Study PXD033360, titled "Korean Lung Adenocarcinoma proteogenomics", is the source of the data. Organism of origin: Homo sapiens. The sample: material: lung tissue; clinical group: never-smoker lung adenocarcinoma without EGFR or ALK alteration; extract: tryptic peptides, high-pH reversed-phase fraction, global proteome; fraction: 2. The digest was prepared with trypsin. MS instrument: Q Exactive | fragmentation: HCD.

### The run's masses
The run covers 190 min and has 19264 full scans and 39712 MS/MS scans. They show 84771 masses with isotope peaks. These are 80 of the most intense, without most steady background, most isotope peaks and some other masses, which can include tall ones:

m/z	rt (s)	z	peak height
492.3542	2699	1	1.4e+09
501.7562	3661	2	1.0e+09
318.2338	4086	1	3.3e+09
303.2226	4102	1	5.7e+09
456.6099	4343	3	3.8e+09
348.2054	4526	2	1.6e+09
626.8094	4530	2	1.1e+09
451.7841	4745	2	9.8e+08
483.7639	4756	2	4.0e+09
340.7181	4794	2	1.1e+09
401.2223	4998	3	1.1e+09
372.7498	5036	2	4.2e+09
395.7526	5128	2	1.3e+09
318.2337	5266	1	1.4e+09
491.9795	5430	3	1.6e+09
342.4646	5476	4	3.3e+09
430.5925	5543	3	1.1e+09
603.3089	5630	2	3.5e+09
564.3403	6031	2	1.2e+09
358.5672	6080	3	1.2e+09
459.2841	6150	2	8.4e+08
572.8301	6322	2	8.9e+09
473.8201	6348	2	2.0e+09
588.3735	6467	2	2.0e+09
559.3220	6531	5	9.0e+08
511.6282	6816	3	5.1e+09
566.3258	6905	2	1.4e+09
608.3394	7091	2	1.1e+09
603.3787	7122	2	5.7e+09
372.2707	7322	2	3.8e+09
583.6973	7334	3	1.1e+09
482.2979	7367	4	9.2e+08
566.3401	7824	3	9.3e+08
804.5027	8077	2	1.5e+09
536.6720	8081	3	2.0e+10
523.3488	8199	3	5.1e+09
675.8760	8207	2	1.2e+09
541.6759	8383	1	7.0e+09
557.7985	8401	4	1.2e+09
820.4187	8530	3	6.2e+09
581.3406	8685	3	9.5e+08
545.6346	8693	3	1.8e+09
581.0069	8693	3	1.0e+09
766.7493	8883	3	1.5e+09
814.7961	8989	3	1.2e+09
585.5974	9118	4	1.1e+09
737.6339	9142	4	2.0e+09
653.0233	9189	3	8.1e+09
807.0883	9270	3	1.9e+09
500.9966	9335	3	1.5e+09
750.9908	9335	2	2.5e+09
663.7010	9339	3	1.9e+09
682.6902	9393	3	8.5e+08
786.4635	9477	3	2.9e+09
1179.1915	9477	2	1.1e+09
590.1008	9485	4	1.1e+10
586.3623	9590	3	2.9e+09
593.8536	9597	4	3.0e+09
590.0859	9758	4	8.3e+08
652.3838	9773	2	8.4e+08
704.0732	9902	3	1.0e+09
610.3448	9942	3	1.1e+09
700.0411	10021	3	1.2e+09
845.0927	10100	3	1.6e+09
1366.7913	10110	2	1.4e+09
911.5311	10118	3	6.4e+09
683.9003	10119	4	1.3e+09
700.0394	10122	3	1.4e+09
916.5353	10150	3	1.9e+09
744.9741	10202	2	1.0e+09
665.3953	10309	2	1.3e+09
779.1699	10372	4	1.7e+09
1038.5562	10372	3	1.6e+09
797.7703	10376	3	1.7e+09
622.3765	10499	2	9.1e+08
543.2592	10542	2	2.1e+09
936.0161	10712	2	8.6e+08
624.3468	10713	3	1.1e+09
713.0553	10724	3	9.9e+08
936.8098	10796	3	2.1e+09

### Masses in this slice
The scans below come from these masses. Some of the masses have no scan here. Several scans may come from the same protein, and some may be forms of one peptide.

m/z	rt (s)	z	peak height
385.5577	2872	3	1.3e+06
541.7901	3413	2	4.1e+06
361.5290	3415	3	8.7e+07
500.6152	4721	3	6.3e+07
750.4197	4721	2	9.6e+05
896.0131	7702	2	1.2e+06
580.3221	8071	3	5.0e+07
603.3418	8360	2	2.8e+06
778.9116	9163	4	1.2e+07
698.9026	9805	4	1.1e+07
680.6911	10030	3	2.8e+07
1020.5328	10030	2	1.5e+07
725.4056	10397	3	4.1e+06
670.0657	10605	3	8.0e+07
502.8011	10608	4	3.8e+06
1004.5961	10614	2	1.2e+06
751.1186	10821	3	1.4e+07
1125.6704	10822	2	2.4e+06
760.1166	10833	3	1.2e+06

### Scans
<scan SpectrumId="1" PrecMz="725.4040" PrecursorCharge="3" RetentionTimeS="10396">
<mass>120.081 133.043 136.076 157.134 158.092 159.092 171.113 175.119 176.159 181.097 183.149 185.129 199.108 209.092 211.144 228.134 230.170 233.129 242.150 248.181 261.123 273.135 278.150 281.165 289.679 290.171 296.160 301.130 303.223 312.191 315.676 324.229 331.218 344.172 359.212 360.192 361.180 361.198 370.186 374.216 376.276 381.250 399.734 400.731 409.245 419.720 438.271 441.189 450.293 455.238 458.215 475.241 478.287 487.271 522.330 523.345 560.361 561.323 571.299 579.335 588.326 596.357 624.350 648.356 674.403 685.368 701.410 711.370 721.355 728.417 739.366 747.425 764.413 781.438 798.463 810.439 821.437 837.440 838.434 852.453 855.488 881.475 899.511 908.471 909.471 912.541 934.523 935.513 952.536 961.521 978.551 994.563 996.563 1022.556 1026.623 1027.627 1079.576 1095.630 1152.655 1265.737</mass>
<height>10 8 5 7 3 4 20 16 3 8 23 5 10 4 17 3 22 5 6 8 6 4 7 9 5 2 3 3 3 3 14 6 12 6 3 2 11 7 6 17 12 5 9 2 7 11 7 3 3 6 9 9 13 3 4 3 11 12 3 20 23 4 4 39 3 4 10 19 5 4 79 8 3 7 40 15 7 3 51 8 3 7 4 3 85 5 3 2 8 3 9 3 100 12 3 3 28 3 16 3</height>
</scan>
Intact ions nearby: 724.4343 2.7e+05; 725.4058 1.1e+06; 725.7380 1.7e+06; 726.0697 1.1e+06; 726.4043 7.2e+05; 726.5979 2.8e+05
Best candidate: [TMT6plex]-TFTC[Carbamidomethyl]VAIGVPTPIINWR (secure)
From: Basement membrane-specific heparan sulfate proteoglycan core protein (HSPG2, P98160)
Ion assignments: 120.081 is imm F, 133.043 is imm C(cam), 157.134 is int. AI-28, 158.092 is y(1)-17, 159.092 is imm W, 171.113 is int. VA, 175.119 is y(1), 181.097 is int. PT-18, 183.149 is int. PI-28, 185.129 is int. AI, 199.108 is int. PT, 211.144 is int. PI, 228.134 is int. IN, 230.170 is whole tag, 242.150 is int. AIG, 273.135 is int. NW-28, 278.150 is int. PTP-18, 296.160 is int. PTP, 301.130 is int. NW, 303.223 is a(1), 312.191 is int. TPI, 324.229 is int. PII, 331.218 is b(1), 344.172 is y(2)-17, 361.198 is y(2), 399.734 is y(6)(2+), 409.245 is int. PTPI, 438.271 is int. PIIN, 450.293 is a(2), 458.215 is y(3)-17, 475.241 is y(3), 478.287 is b(2), 522.330 is int. PTPII, 561.323 is b(3)-18, 571.299 is y(4)-17, 579.335 is b(3), 588.326 is y(4), 624.350 is int. PIINW, 701.410 is y(5), 711.370 is a(4), 721.355 is b(4)-18, 739.366 is b(4), 781.438 is y(6)-17, 798.463 is y(6), 810.439 is a(5), 838.434 is b(5), 881.475 is a(6), 899.511 is y(7), 909.471 is b(6), 978.551 is y(8)-18, 994.563 is a(7), 996.563 is y(8), 1022.556 is b(7), 1079.576 is b(8), 1095.630 is y(9), 1152.655 is y(10), 1265.737 is y(11)

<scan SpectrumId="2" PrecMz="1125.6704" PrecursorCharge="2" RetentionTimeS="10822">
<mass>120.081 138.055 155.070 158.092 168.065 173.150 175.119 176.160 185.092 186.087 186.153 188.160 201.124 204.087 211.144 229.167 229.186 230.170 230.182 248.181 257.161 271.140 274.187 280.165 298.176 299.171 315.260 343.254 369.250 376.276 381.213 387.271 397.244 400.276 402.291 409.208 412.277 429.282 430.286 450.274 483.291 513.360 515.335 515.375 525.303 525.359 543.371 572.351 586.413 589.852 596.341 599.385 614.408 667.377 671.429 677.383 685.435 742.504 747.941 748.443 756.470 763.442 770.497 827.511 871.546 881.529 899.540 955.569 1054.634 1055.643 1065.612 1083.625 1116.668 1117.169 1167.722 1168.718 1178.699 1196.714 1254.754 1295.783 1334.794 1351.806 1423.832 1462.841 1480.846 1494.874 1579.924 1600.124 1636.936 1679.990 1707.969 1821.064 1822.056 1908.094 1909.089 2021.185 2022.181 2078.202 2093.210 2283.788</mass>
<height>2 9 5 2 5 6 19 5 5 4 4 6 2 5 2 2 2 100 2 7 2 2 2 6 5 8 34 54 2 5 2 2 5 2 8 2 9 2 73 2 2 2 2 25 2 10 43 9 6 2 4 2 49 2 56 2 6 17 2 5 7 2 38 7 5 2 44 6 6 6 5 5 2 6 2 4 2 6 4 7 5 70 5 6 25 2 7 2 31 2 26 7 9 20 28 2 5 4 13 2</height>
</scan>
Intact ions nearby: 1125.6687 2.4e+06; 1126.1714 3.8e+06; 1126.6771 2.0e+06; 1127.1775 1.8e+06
Best candidate: [TMT6plex]-ISLAGVEPSLVQAALGQLVR (secure)
From: Papilin (PAPLN, O95428)
Ion assignments: 158.092 is y(1)-17, 175.119 is y(1), 185.092 is int. PS, 186.087 is int. GQ, 201.124 is int. SL, 230.170 is whole tag, 257.161 is y(2)-17, 271.140 is int. QAA, 274.187 is y(2), 280.165 is int. PSL-18, 298.176 is int. PSL, 299.171 is int. VQA, 315.260 is a(1), 343.254 is b(1), 387.271 is y(3), 397.244 is int. PSLV, 402.291 is a(2), 412.277 is b(2)-18, 430.286 is b(2), 515.335 is y(4), 515.375 is a(3), 525.303 is int. PSLVQ, 525.359 is b(3)-18, 543.371 is b(3), 572.351 is y(5), 586.413 is a(4), 596.341 is int. PSLVQA, 614.408 is b(4), 671.429 is b(5), 685.435 is y(6), 742.504 is a(6), 756.470 is y(7), 770.497 is b(6), 827.511 is y(8), 871.546 is a(7), 881.529 is b(7)-18, 899.540 is b(7), 955.569 is y(9), 1054.634 is y(10), 1055.643 is y(10) 13C, 1065.612 is b(9)-18, 1083.625 is b(9), 1116.668 is precursor-18(2+), 1117.169 is precursor-17(2+), 1167.722 is y(11), 1168.718 is a(10), 1178.699 is b(10)-18, 1196.714 is b(10), 1254.754 is y(12), 1295.783 is b(11), 1351.806 is y(13), 1423.832 is b(12), 1462.841 is y(14)-18, 1480.846 is y(14), 1494.874 is b(13), 1579.924 is y(15), 1636.936 is y(16), 1707.969 is y(17), 1821.064 is y(18), 1822.056 is y(18) 13C, 1908.094 is y(19), 1909.089 is y(19) 13C

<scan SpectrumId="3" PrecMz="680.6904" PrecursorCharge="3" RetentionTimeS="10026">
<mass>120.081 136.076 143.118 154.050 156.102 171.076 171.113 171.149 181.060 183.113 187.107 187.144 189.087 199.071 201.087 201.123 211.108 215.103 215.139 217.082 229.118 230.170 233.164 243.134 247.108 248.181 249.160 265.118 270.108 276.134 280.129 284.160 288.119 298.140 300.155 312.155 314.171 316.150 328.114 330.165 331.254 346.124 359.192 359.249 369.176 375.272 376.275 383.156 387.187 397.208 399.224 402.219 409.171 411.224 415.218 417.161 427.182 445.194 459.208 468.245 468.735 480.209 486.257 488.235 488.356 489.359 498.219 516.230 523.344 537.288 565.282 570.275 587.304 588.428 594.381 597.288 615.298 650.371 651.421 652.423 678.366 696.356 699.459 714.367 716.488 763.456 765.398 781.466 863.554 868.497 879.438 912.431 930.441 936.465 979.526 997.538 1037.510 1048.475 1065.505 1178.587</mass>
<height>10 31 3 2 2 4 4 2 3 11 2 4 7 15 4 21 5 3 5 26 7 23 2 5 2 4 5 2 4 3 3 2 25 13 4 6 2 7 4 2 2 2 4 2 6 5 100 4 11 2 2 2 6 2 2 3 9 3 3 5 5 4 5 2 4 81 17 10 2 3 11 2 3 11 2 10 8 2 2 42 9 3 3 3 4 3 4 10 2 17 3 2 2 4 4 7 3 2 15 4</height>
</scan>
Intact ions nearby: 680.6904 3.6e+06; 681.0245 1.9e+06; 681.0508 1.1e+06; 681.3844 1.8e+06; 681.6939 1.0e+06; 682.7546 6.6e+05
Best candidate: EVSEAVVDTLESEYLK[TMT6plex] (secure)
From: Basement membrane-specific heparan sulfate proteoglycan core protein (HSPG2, P98160)
Ion assignments: 136.076 is imm Y, 143.118 is int. AV-28, 171.113 is int. AV, 187.107 is int. VS, 187.144 is int. TL-28, 189.087 is int. SE-28, 199.071 is int. SE-18, 201.087 is int. EA, 201.123 is a(2), 211.108 is b(2)-18, 215.103 is int. VD, 215.139 is int. TL, 217.082 is int. SE, 229.118 is b(2), 230.170 is whole tag, 243.134 is int. LE, 270.108 is int. SEA-18, 288.119 is int. SEA, 298.140 is b(3)-18, 300.155 is int. EAV, 312.155 is int. DTL-18, 314.171 is int. VVD, 316.150 is b(3), 328.114 is int. ESE-18, 330.165 is int. DTL, 346.124 is int. ESE, 359.249 is y(1)-17, 376.275 is y(1), 387.187 is int. VSEA, 399.224 is int. EAVV, 415.218 is int. VVDT, 427.182 is b(4)-18, 445.194 is b(4), 459.208 is int. DTLE, 488.235 is a(5), 489.359 is y(2), 498.219 is b(5)-18, 516.230 is b(5), 587.304 is a(6), 597.288 is b(6)-18, 615.298 is b(6), 652.423 is y(3), 696.356 is b(7)-18, 714.367 is b(7), 763.456 is y(4)-18, 781.466 is y(4), 868.497 is y(5), 912.431 is b(9)-18, 930.441 is b(9), 979.526 is y(6)-18, 997.538 is y(6)

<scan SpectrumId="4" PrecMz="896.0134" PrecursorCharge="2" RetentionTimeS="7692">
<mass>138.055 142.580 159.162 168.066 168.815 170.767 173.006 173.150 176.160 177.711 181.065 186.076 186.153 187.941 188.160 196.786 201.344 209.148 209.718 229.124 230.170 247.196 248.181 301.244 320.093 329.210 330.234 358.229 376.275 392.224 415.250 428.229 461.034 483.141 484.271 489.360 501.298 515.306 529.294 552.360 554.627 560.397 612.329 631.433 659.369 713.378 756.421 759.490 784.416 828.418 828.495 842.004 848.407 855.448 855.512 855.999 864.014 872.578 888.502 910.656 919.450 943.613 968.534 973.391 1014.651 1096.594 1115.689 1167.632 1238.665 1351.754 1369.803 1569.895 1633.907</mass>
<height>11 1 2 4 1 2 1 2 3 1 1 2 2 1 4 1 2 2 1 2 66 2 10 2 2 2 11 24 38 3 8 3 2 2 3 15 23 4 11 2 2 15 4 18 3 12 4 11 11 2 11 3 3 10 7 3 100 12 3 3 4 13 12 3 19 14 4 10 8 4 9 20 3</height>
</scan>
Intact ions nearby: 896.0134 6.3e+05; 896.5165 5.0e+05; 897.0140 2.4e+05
Best candidate: [TMT6plex]-QGNM[Oxidation]TAALQAALK[TMT6plex] (secure)
From: Actin-related protein 2/3 complex subunit 5 (ARPC5, O15511)
Ion assignments: 230.170 is whole tag, 330.234 is a(1), 358.229 is b(1), 376.275 is y(1), 415.250 is b(2), 489.360 is y(2), 501.298 is a(3), 529.294 is b(3), 560.397 is y(3), 612.329 is b(4)-64, 631.433 is y(4), 713.378 is b(5)-64, 759.490 is y(5), 784.416 is b(6)-64, 848.407 is b(6), 855.448 is b(7)-64, 864.014 is precursor-64(2+), 872.578 is y(6), 919.450 is b(7), 943.613 is y(7), 968.534 is b(8)-64, 1014.651 is y(8), 1096.594 is b(9)-64, 1115.689 is y(9), 1167.632 is b(10)-64, 1238.665 is b(11)-64, 1351.754 is b(12)-64, 1369.803 is y(12)-64

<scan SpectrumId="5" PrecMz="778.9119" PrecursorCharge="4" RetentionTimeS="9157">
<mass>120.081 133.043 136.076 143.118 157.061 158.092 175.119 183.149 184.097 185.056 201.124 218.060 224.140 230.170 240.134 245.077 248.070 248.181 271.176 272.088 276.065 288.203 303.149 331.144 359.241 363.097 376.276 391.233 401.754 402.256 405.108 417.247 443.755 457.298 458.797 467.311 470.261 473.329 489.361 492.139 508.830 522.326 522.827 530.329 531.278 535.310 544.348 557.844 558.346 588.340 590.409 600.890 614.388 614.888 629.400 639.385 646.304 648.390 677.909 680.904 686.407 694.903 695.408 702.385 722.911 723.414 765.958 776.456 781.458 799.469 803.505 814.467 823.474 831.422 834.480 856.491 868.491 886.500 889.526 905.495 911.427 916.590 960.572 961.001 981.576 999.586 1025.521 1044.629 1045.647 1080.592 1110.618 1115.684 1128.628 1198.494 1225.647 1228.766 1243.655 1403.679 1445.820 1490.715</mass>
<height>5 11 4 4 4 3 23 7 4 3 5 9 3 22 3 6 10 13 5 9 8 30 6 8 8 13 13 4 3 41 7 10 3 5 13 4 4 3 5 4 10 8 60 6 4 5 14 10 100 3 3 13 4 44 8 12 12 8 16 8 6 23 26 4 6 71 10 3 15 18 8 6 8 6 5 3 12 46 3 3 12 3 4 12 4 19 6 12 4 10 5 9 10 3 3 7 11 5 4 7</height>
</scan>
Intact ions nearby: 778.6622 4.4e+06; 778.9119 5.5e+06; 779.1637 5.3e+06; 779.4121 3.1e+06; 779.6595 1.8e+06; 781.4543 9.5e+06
Best candidate: [TMT6plex]-TK[TMT6plex]DLQAIC[Carbamidomethyl]GISC[Carbamidomethyl]DELSSM[Oxidation]VLELR (probable)
From: Thrombospondin-1 (THBS1, P07996)
Ion assignments: 133.043 is imm C(cam), 158.092 is y(1)-17, 175.119 is y(1), 201.124 is int. IS, 218.060 is int. C[Carbamidomethyl]G, 230.170 is whole tag, 245.077 is int. DE, 248.070 is int. SC[Carbamidomethyl], 271.176 is y(2)-17, 276.065 is int. C[Carbamidomethyl]D, 288.203 is y(2), 331.144 is int. IC[Carbamidomethyl]G, 363.097 is int. SC[Carbamidomethyl]D, 402.256 is b(3)(2+), 405.108 is int. C[Carbamidomethyl]DE, 417.247 is y(3), 458.797 is b(4)(2+), 492.139 is int. SC[Carbamidomethyl]DE, 522.827 is b(5)(2+), 530.329 is y(4), 558.346 is b(6)(2+), 614.888 is b(7)(2+), 629.400 is y(5), 694.903 is b(8)(2+), 695.408 is b(8)(2+) 13C, 723.414 is b(9)(2+), 799.469 is y(7)-64, 803.505 is b(3), 814.467 is b(11)-18(2+), 823.474 is b(11)(2+), 886.500 is y(8)-64, 916.590 is b(4), 961.001 is b(13)(2+), 999.586 is y(9)-64, 1025.521 is b(14)(2+), 1115.684 is b(6), 1128.628 is y(10)-64, 1228.766 is b(7), 1243.655 is y(11)-64, 1403.679 is y(12)-64, 1445.820 is b(9), 1490.715 is y(13)-64

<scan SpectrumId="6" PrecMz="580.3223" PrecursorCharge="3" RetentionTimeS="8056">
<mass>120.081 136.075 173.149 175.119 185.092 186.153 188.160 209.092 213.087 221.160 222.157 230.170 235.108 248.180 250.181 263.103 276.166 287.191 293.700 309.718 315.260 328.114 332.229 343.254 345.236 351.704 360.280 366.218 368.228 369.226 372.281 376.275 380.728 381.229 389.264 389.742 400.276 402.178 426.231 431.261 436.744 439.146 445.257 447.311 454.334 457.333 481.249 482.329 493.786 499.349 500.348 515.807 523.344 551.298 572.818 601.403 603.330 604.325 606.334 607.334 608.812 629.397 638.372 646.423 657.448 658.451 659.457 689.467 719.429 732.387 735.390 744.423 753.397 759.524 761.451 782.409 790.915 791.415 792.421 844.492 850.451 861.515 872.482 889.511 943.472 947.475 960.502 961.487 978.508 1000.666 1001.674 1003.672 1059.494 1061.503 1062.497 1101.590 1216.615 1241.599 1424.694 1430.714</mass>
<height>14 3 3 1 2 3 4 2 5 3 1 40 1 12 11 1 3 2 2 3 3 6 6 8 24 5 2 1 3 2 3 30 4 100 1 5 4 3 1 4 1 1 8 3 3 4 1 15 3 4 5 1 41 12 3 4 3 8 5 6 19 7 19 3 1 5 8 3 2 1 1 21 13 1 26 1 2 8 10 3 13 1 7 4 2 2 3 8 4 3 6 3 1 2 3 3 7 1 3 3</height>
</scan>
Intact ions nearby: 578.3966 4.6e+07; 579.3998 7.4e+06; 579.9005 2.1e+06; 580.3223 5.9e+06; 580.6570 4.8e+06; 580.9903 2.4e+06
Best candidate: [TMT6plex]-LRFDQPDDFK[TMT6plex] (secure)
From: Basement membrane-specific heparan sulfate proteoglycan core protein (HSPG2, P98160)
Ion assignments: 120.081 is imm F, 185.092 is int. PD-28, 213.087 is int. PD, 230.170 is whole tag, 235.108 is int. FD-28, 250.181 is b(2)(2+), 263.103 is int. FD, 315.260 is a(1), 328.114 is int. PDD, 343.254 is b(1), 376.275 is y(1), 381.229 is b(4)(2+), 436.744 is b(5)-17(2+), 445.257 is b(5)(2+), 481.249 is y(6)-17(2+), 482.329 is b(2)-17, 493.786 is b(6)(2+), 523.344 is y(2), 551.298 is b(7)(2+), 608.812 is b(8)(2+), 629.397 is b(3)-17, 638.372 is y(3), 646.423 is b(3), 735.390 is y(4)-18, 744.423 is b(4)-17, 753.397 is y(4), 761.451 is b(4), 850.451 is y(5), 861.515 is a(5), 872.482 is b(5)-17, 889.511 is b(5), 960.502 is y(6)-18, 961.487 is y(6)-17, 978.508 is y(6), 1101.590 is b(7), 1216.615 is b(8)

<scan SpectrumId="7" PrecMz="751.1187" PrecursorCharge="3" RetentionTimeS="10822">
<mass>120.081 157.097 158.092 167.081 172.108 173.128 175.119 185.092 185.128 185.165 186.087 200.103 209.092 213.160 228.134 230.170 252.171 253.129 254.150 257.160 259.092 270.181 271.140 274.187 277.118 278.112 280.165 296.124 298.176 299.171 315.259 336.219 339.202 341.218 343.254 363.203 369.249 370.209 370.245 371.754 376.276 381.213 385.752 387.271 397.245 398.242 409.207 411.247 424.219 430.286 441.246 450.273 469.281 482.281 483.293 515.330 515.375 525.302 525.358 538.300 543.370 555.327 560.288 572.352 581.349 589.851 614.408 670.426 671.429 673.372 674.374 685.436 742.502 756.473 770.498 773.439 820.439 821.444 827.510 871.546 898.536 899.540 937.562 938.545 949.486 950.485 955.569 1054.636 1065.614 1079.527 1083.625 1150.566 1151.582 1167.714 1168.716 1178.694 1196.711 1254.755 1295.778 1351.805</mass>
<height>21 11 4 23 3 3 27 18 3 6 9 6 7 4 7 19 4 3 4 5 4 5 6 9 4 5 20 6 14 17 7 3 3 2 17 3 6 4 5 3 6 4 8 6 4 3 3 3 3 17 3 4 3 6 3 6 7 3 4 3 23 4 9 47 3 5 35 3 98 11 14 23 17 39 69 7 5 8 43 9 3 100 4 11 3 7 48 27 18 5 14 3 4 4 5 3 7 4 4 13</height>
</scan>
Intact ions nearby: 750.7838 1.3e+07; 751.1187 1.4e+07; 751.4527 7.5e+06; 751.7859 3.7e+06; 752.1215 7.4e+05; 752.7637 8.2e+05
Best candidate: [TMT6plex]-ISLAGVEPSLVQAALGQLVR isolated at M+1 (secure)
From: Papilin (PAPLN, O95428)
Ion assignments: 157.097 is int. GV, 158.092 is y(1)-17, 167.081 is int. PS-18, 172.108 is int. QA-28, 175.119 is y(1), 185.092 is int. PS, 185.128 is int. LA, 185.165 is int. LV-28, 186.087 is int. GQ, 200.103 is int. QA, 213.160 is int. LV, 228.134 is int. VQ, 230.170 is whole tag, 257.160 is y(2)-17, 271.140 is int. QAA, 274.187 is y(2), 280.165 is int. PSL-18, 298.176 is int. PSL, 299.171 is int. VQA, 315.259 is a(1), 341.218 is int. LVQ, 343.254 is b(1), 370.209 is int. VQAA, 370.245 is y(3)-17, 387.271 is y(3), 397.245 is int. PSLV, 398.242 is int. GQLV, 430.286 is b(2), 515.330 is y(4), 515.375 is a(3), 525.302 is int. PSLVQ, 525.358 is b(3)-18, 543.370 is b(3), 555.327 is y(5)-17, 572.352 is y(5), 614.408 is b(4), 671.429 is b(5), 685.436 is y(6), 742.502 is a(6), 756.473 is y(7), 770.498 is b(6), 827.510 is y(8), 871.546 is a(7), 899.540 is b(7), 938.545 is y(9)-17, 955.569 is y(9), 1054.636 is y(10), 1065.614 is b(9)-18, 1083.625 is b(9), 1167.714 is y(11), 1168.716 is a(10), 1178.694 is b(10)-18, 1196.711 is b(10), 1254.755 is y(12), 1295.778 is b(11), 1351.805 is y(13)

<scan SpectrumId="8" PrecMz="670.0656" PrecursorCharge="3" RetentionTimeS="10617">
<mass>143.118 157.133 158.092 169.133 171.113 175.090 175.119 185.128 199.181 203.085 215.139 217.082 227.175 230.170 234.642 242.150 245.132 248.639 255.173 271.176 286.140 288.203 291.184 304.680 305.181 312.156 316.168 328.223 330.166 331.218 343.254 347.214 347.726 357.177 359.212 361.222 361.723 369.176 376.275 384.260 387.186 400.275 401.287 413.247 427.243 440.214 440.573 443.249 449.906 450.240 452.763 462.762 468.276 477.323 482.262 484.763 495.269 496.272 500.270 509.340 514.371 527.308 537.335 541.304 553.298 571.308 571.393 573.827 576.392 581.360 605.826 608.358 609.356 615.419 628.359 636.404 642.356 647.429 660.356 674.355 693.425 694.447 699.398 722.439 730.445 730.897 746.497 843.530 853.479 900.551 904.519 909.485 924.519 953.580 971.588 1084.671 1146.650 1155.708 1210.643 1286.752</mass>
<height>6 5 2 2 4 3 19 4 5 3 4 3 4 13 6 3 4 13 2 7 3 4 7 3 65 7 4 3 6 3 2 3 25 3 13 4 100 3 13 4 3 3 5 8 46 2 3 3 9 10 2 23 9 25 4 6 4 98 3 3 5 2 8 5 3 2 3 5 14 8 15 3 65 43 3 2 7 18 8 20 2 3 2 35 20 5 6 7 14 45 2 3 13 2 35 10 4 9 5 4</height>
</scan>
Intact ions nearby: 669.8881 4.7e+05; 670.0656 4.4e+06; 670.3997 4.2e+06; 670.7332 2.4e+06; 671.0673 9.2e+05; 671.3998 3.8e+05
Best candidate: [TMT6plex]-EHLLMALAGIDTLLIR (secure)
From: Basement membrane-specific heparan sulfate proteoglycan core protein (HSPG2, P98160)
Ion assignments: 143.118 is int. GI-28, 157.133 is int. AL-28, 158.092 is y(1)-17, 171.113 is int. GI, 175.090 is int. MA-28, 175.119 is y(1), 185.128 is int. AL, 199.181 is int. LL-28, 203.085 is int. MA, 215.139 is int. TL, 217.082 is int. DT, 227.175 is int. LL, 230.170 is whole tag, 242.150 is int. LAG, 245.132 is int. LM, 248.639 is b(2)(2+), 271.176 is y(2)-17, 286.140 is int. GID, 288.203 is y(2), 305.181 is b(3)(2+), 312.156 is int. IDT-18, 316.168 is int. LMA, 328.223 is int. TLL, 330.166 is int. IDT, 331.218 is a(1), 357.177 is int. AGID, 359.212 is b(1), 361.723 is b(4)(2+), 384.260 is y(3)-17, 387.186 is int. GIDT, 401.287 is y(3), 427.243 is b(5)(2+), 443.249 is int. IDTL, 462.762 is b(6)(2+), 468.276 is a(2), 496.272 is b(2), 514.371 is y(4), 581.360 is a(3), 609.356 is b(3), 615.419 is y(5), 694.447 is a(4), 722.439 is b(4), 730.445 is y(6), 843.530 is y(7), 853.479 is b(5), 900.551 is y(8), 924.519 is b(6), 953.580 is y(9)-18, 971.588 is y(9), 1084.671 is y(10), 1155.708 is y(11), 1286.752 is y(12)

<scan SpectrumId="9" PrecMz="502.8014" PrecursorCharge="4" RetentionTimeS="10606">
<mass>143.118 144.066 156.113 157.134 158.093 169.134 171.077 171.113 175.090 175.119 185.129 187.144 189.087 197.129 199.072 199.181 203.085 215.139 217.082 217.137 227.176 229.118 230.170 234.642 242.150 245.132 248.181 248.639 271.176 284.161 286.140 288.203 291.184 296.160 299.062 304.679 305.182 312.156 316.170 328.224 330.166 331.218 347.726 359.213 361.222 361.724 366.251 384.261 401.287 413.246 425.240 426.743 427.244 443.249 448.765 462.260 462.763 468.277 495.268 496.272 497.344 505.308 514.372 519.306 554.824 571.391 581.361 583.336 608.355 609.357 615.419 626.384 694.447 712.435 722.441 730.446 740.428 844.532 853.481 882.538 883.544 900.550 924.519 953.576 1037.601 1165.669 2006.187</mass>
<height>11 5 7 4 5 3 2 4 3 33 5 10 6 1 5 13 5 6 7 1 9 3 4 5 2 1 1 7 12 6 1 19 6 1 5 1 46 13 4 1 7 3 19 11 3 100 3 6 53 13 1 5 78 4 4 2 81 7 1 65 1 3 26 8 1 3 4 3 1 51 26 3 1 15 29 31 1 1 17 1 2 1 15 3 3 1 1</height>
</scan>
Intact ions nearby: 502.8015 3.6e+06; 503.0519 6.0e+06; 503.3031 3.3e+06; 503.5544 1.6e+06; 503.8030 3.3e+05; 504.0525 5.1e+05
Same neutral mass as scan 8, at another charge and at about the same time. Recurring here: scan 8's b(6)(2+), y(1), y(2), y(3), y(4), y(5), y(6) and y(8).
Best candidate: [TMT6plex]-EHLLMALAGIDTLLIR (secure)
From: Basement membrane-specific heparan sulfate proteoglycan core protein (HSPG2, P98160)
Ion assignments: 143.118 is int. GI-28, 157.134 is int. AL-28, 158.093 is y(1)-17, 171.113 is int. GI, 175.090 is int. MA-28, 175.119 is y(1), 185.129 is int. AL, 187.144 is int. TL-28, 189.087 is int. DT-28, 197.129 is int. TL-18, 199.072 is int. DT-18, 199.181 is int. LL-28, 203.085 is int. MA, 215.139 is int. TL, 217.082 is int. DT, 217.137 is int. LM-28, 227.176 is int. LL, 229.118 is int. ID, 230.170 is whole tag, 242.150 is int. LAG, 245.132 is int. LM, 248.639 is b(2)(2+), 271.176 is y(2)-17, 286.140 is int. GID, 288.203 is y(2), 305.182 is b(3)(2+), 312.156 is int. IDT-18, 316.170 is int. LMA, 328.224 is int. TLL, 330.166 is int. IDT, 331.218 is a(1), 359.213 is b(1), 361.724 is b(4)(2+), 384.261 is y(3)-17, 401.287 is y(3), 427.244 is b(5)(2+), 443.249 is int. IDTL, 462.763 is b(6)(2+), 468.277 is a(2), 496.272 is b(2), 497.344 is y(4)-17, 514.372 is y(4), 519.306 is b(7)(2+), 554.824 is b(8)(2+), 581.361 is a(3), 583.336 is b(9)(2+), 609.357 is b(3), 615.419 is y(5), 694.447 is a(4), 712.435 is y(6)-18, 722.441 is b(4), 730.446 is y(6), 853.481 is b(5), 882.538 is y(8)-18, 900.550 is y(8), 924.519 is b(6), 953.576 is y(9)-18, 1037.601 is b(7), 1165.669 is b(9)

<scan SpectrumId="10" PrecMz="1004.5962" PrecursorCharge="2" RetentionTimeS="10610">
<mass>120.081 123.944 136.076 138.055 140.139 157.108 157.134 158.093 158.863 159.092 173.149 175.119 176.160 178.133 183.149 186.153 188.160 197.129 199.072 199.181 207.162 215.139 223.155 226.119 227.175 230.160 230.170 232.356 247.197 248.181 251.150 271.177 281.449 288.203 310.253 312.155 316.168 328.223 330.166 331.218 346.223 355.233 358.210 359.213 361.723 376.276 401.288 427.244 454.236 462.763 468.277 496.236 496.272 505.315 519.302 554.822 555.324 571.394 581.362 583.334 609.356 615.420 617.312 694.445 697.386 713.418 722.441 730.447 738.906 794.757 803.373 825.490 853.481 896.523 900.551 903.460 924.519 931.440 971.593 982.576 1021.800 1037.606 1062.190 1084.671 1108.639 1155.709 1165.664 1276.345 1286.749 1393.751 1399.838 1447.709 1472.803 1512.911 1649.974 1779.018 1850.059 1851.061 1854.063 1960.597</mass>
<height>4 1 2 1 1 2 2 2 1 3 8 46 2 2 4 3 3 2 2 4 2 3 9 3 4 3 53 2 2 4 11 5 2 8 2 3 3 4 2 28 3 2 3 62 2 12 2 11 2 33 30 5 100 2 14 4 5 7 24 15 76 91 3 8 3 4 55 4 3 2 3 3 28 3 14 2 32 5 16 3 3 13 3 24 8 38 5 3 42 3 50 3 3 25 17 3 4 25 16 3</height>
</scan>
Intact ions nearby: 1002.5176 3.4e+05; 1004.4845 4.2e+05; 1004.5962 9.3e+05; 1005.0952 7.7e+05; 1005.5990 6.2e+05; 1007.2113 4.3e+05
The same neutral mass as scan 9, at another charge and at about the same time. The peaks in common include that scan's b(9), b(9)(2+), y(1), y(2), y(3), y(5), y(6) and y(8).
Best candidate: [TMT6plex]-EHLLMALAGIDTLLIR (secure)
From: Basement membrane-specific heparan sulfate proteoglycan core protein (HSPG2, P98160)
Ion assignments: 157.108 is y(1)-18, 158.093 is y(1)-17, 175.119 is y(1), 197.129 is int. TL-18, 199.181 is int. LL-28, 215.139 is int. TL, 223.155 is int. HL-28, 227.175 is int. LL, 230.170 is whole tag, 251.150 is int. HL, 271.177 is y(2)-17, 288.203 is y(2), 312.155 is int. IDT-18, 316.168 is int. LMA, 328.223 is int. TLL, 330.166 is int. IDT, 331.218 is a(1), 355.233 is int. LAGI, 359.213 is b(1), 401.288 is y(3), 468.277 is a(2), 496.272 is b(2), 554.822 is b(8)(2+), 555.324 is b(8)(2+) 13C, 581.362 is a(3), 583.334 is b(9)(2+), 609.356 is b(3), 615.420 is y(5), 694.445 is a(4), 697.386 is b(11)(2+), 713.418 is y(6)-17, 722.441 is b(4), 730.447 is y(6), 738.906 is b(12)-18(2+), 825.490 is y(15)(2+), 853.481 is b(5), 896.523 is a(6), 900.551 is y(8), 924.519 is b(6), 971.593 is y(9), 1037.606 is b(7), 1084.671 is y(10), 1108.639 is b(8), 1155.709 is y(11), 1165.664 is b(9), 1286.749 is y(12), 1399.838 is y(13), 1512.911 is y(14), 1649.974 is y(15)

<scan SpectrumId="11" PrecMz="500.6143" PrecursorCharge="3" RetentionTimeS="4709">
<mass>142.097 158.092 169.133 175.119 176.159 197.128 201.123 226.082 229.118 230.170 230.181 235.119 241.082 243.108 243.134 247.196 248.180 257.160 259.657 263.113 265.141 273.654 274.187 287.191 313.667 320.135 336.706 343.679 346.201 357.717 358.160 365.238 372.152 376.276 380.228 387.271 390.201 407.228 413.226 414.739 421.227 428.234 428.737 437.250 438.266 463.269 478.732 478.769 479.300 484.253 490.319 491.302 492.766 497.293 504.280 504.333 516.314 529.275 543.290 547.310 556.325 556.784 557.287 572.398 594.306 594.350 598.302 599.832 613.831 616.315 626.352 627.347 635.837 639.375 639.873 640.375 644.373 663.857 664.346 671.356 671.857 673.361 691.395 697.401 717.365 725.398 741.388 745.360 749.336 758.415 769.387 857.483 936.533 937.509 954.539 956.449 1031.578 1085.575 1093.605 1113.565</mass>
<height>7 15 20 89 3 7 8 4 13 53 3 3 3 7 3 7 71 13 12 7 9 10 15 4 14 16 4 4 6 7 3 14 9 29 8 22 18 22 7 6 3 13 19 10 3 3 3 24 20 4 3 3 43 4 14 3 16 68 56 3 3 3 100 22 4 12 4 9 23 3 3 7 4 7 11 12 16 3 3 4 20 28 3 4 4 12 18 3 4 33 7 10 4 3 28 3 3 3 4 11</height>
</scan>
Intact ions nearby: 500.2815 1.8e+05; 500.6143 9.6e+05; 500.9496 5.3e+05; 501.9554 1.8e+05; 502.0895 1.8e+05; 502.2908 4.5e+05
Best candidate: [TMT6plex]-C[Carbamidomethyl]RPVNQEIVR (secure)
From: Basement membrane-specific heparan sulfate proteoglycan core protein (HSPG2, P98160)
Ion assignments: 158.092 is y(1)-17, 169.133 is int. PV-28, 175.119 is y(1), 197.128 is int. PV, 230.170 is whole tag, 243.108 is int. NQ, 243.134 is int. EI, 257.160 is y(2)-17, 265.141 is b(2)-17(2+), 273.654 is b(2)(2+), 274.187 is y(2), 313.667 is b(3)-17(2+), 372.152 is int. NQE, 387.271 is y(3), 390.201 is b(1), 428.737 is b(5)(2+), 484.253 is b(6)-17(2+), 492.766 is b(6)(2+), 516.314 is y(4), 529.275 is b(2)-17, 547.310 is y(9)-17(2+), 557.287 is b(7)(2+), 613.831 is b(8)(2+), 627.347 is y(5)-17, 644.373 is y(5), 725.398 is b(4)-17, 741.388 is y(6)-17, 758.415 is y(6), 857.483 is y(7), 936.533 is y(8)-18, 937.509 is y(8)-17, 954.539 is y(8), 1085.575 is a(7), 1093.605 is y(9)-17, 1113.565 is b(7)

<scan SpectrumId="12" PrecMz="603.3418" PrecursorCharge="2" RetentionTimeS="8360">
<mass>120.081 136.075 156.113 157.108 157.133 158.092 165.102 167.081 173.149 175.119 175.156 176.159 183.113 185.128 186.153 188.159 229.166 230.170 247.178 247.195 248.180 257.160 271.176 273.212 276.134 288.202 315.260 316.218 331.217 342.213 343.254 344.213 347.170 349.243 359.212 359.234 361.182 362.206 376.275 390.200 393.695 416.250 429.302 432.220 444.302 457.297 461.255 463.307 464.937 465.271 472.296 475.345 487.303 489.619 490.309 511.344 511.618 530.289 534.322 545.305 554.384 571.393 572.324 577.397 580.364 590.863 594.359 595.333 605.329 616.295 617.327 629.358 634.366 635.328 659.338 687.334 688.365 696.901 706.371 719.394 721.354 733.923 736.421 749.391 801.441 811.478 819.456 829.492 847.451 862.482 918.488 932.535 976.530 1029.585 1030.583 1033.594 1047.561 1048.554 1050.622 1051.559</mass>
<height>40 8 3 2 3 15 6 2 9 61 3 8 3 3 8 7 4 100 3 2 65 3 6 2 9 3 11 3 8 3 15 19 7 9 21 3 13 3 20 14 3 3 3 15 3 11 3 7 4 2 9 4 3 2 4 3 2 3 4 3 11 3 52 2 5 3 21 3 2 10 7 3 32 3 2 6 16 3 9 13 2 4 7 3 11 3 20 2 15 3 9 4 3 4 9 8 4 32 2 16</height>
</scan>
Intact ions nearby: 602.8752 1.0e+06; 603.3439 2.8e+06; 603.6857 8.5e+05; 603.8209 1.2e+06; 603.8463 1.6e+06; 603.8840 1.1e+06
Best candidate: [TMT6plex]-NLDFQALR (probable)
From: Beta-1,4-N-acetylgalactosaminyltransferase 3 (B4GALNT3, Q6L9W6)
Ion assignments: 120.081 is imm F, 157.108 is y(1)-18, 158.092 is y(1)-17, 175.119 is y(1), 230.170 is whole tag, 271.176 is y(2)-17, 288.202 is y(2), 316.218 is a(1), 342.213 is y(3)-17, 344.213 is b(1), 347.170 is int. FQA, 429.302 is a(2), 457.297 is b(2), 487.303 is y(4), 572.324 is b(3), 634.366 is y(5), 719.394 is b(4), 749.391 is y(6), 819.456 is a(5), 847.451 is b(5), 862.482 is y(7), 918.488 is b(6)

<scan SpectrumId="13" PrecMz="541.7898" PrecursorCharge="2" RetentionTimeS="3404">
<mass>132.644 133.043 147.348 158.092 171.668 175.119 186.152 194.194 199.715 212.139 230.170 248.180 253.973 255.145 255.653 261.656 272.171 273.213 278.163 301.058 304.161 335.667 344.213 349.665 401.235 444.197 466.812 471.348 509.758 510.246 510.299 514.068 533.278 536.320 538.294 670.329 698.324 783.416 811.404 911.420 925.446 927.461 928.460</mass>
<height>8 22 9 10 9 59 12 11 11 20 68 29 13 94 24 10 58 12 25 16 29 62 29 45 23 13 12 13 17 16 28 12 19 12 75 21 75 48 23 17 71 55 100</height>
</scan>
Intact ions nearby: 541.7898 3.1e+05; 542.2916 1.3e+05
Best candidate: [TMT6plex]-NGHC[Carbamidomethyl]IPR (probable)
From: Basement membrane-specific heparan sulfate proteoglycan core protein (HSPG2, P98160)
Ion assignments: 133.043 is imm C(cam), 158.092 is y(1)-17, 175.119 is y(1), 230.170 is whole tag, 255.145 is y(2)-17, 272.171 is y(2), 344.213 is b(1), 349.665 is b(4)(2+), 401.235 is b(2), 510.299 is a(3), 533.278 is precursor-17(2+), 538.294 is b(3), 670.329 is a(4), 698.324 is b(4), 783.416 is a(5), 811.404 is b(5)

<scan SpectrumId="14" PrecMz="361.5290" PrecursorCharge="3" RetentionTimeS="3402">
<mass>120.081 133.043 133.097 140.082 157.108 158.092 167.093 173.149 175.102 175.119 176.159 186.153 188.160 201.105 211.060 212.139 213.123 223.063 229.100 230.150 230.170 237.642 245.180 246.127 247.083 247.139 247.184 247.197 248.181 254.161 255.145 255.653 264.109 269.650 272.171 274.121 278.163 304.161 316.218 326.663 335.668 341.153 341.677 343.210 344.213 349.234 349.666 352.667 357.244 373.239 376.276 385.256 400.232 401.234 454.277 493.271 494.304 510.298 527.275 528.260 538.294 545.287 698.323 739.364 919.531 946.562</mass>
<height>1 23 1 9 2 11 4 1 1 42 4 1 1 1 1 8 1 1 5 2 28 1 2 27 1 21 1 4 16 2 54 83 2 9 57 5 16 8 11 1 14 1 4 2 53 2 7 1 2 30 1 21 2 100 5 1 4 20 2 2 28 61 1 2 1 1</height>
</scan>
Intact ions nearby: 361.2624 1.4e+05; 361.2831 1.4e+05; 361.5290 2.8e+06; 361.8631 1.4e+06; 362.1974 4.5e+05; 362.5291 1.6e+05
Same neutral mass as scan 13, at another charge and at about the same time. Recurring here: scan 13's b(1), b(2), b(3), b(4), b(4)(2+), y(1) and y(2).
Best candidate: [TMT6plex]-NGHC[Carbamidomethyl]IPR (secure)
From: Basement membrane-specific heparan sulfate proteoglycan core protein (HSPG2, P98160)
Ion assignments: 133.043 is imm C(cam), 157.108 is y(1)-18, 158.092 is y(1)-17, 175.119 is y(1), 230.170 is whole tag, 246.127 is int. C[Carbamidomethyl]I-28, 254.161 is y(2)-18, 255.145 is y(2)-17, 269.650 is b(3)(2+), 272.171 is y(2), 274.121 is int. C[Carbamidomethyl]I, 316.218 is a(1), 341.153 is b(4)-17(2+), 341.677 is y(5)(2+), 344.213 is b(1), 349.666 is b(4)(2+), 373.239 is a(2), 385.256 is y(3), 401.234 is b(2), 510.298 is a(3), 527.275 is y(4)-18, 528.260 is y(4)-17, 538.294 is b(3), 545.287 is y(4), 698.323 is b(4), 739.364 is y(6)

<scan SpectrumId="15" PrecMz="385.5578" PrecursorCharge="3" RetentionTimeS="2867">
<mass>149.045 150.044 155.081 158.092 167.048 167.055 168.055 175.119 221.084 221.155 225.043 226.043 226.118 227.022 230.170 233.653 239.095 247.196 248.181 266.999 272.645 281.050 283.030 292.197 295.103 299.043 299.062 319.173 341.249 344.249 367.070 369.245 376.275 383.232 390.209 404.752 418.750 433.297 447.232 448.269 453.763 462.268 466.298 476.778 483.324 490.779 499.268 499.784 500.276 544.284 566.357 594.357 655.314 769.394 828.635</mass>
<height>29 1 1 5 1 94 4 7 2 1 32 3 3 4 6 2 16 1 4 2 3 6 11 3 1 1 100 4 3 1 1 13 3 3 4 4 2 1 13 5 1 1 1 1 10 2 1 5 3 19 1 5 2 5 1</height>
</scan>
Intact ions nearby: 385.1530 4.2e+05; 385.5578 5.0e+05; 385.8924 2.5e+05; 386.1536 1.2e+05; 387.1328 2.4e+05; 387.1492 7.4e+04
Best candidate: [TMT6plex]-RPQPGASGR (secure)
From: Papilin (PAPLN, O95428)
Ion assignments: 158.092 is y(1)-17, 175.119 is y(1), 230.170 is whole tag, 233.653 is b(2)-17(2+), 272.645 is y(6)(2+), 319.173 is y(3), 383.232 is b(5)(2+), 390.209 is y(4), 418.750 is b(6)(2+), 447.232 is y(5), 462.268 is b(7)(2+), 466.298 is b(2)-17, 483.324 is b(2), 490.779 is b(8)(2+), 544.284 is y(6), 594.357 is b(3)-17, 655.314 is y(7)-17, 769.394 is y(8)

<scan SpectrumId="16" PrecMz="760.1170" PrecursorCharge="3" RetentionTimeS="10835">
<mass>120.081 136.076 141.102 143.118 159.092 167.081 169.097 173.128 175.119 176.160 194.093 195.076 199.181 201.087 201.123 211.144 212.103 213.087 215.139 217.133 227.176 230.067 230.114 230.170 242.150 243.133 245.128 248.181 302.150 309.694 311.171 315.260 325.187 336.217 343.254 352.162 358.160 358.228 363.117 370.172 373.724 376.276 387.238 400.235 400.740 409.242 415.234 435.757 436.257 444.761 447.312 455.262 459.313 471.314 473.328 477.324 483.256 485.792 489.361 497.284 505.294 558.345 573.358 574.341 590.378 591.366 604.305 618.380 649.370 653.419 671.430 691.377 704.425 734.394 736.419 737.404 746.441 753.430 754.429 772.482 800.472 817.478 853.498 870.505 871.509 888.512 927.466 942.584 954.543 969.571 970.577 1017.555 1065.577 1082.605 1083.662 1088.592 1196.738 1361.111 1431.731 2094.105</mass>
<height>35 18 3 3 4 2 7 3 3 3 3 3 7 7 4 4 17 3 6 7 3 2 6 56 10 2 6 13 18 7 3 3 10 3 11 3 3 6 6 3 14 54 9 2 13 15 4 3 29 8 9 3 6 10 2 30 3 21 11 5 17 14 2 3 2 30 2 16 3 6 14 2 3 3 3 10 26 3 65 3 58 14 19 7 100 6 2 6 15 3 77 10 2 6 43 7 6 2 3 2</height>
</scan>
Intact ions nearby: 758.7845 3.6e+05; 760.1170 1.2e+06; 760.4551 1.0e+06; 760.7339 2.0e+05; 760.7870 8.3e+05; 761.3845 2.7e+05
Best candidate: [TMT6plex]-LQSLEAVLIQTVYNTK[TMT6plex] (secure)
From: Basement membrane-specific heparan sulfate proteoglycan core protein (HSPG2, P98160)
Ion assignments: 136.076 is imm Y, 173.128 is int. SL-28, 199.181 is int. LI-28, 201.087 is int. EA, 201.123 is int. SL, 212.103 is int. QT-18, 215.139 is int. LE-28, 227.176 is int. LI, 230.114 is int. QT, 230.170 is whole tag, 242.150 is int. IQ, 243.133 is int. LE, 315.260 is a(1), 343.254 is b(1), 376.276 is y(1), 459.313 is y(2)-18, 471.314 is b(2), 477.324 is y(2), 558.345 is b(3), 573.358 is y(3)-18, 574.341 is y(3)-17, 591.366 is y(3), 653.419 is b(4)-18, 671.430 is b(4), 704.425 is y(10)(2+), 736.419 is y(4)-18, 737.404 is y(4)-17, 754.429 is y(4), 772.482 is a(5), 800.472 is b(5), 853.498 is y(5), 871.509 is b(6), 942.584 is a(7), 954.543 is y(6), 970.577 is b(7), 1065.577 is y(7)-17, 1082.605 is y(7), 1083.662 is b(8), 1196.738 is b(9)

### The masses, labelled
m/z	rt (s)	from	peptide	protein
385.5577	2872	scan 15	[TMT6plex]-RPQPGASGR	PAPLN
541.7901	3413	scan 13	[TMT6plex]-NGHC[Carbamidomethyl]IPR	HSPG2
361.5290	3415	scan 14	[TMT6plex]-NGHC[Carbamidomethyl]IPR	HSPG2
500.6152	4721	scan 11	[TMT6plex]-C[Carbamidomethyl]RPVNQEIVR	HSPG2
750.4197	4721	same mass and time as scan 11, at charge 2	[TMT6plex]-C[Carbamidomethyl]RPVNQEIVR	HSPG2
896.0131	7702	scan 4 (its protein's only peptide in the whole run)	[TMT6plex]-QGNM[Oxidation]TAALQAALK[TMT6plex]	ARPC5 (rests on one peptide)
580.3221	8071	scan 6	[TMT6plex]-LRFDQPDDFK[TMT6plex]	HSPG2
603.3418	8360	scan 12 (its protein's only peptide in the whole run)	[TMT6plex]-NLDFQALR	B4GALNT3 (rests on one peptide)
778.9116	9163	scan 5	[TMT6plex]-TK[TMT6plex]DLQAIC[Carbamidomethyl]GISC[Carbamidomethyl]DELSSM[Oxidation]VLELR	THBS1
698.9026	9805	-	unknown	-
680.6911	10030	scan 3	EVSEAVVDTLESEYLK[TMT6plex]	HSPG2
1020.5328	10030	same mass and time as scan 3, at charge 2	EVSEAVVDTLESEYLK[TMT6plex]	HSPG2
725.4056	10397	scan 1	[TMT6plex]-TFTC[Carbamidomethyl]VAIGVPTPIINWR	HSPG2
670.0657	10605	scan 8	[TMT6plex]-EHLLMALAGIDTLLIR	HSPG2
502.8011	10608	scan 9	[TMT6plex]-EHLLMALAGIDTLLIR	HSPG2
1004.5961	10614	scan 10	[TMT6plex]-EHLLMALAGIDTLLIR	HSPG2
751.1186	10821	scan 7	[TMT6plex]-ISLAGVEPSLVQAALGQLVR isolated at M+1	PAPLN
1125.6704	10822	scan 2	[TMT6plex]-ISLAGVEPSLVQAALGQLVR	PAPLN
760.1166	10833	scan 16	[TMT6plex]-LQSLEAVLIQTVYNTK[TMT6plex]	HSPG2

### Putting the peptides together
- Scans 1, 3, 6, 8, 9, 10, 11, 13, 14 and 16: 7 peptides of Basement membrane-specific heparan sulfate proteoglycan core protein (HSPG2, P98160). These scans cover residues 110-125, 294-300, 425-441, 542-551, 686-701, 869-878 and 1075-1090 of its 4391 residues.
- Scans 2, 7 and 15: 2 peptides of Papilin (PAPLN, O95428). These scans cover residues 813-821 and 909-928 of its 1278 residues.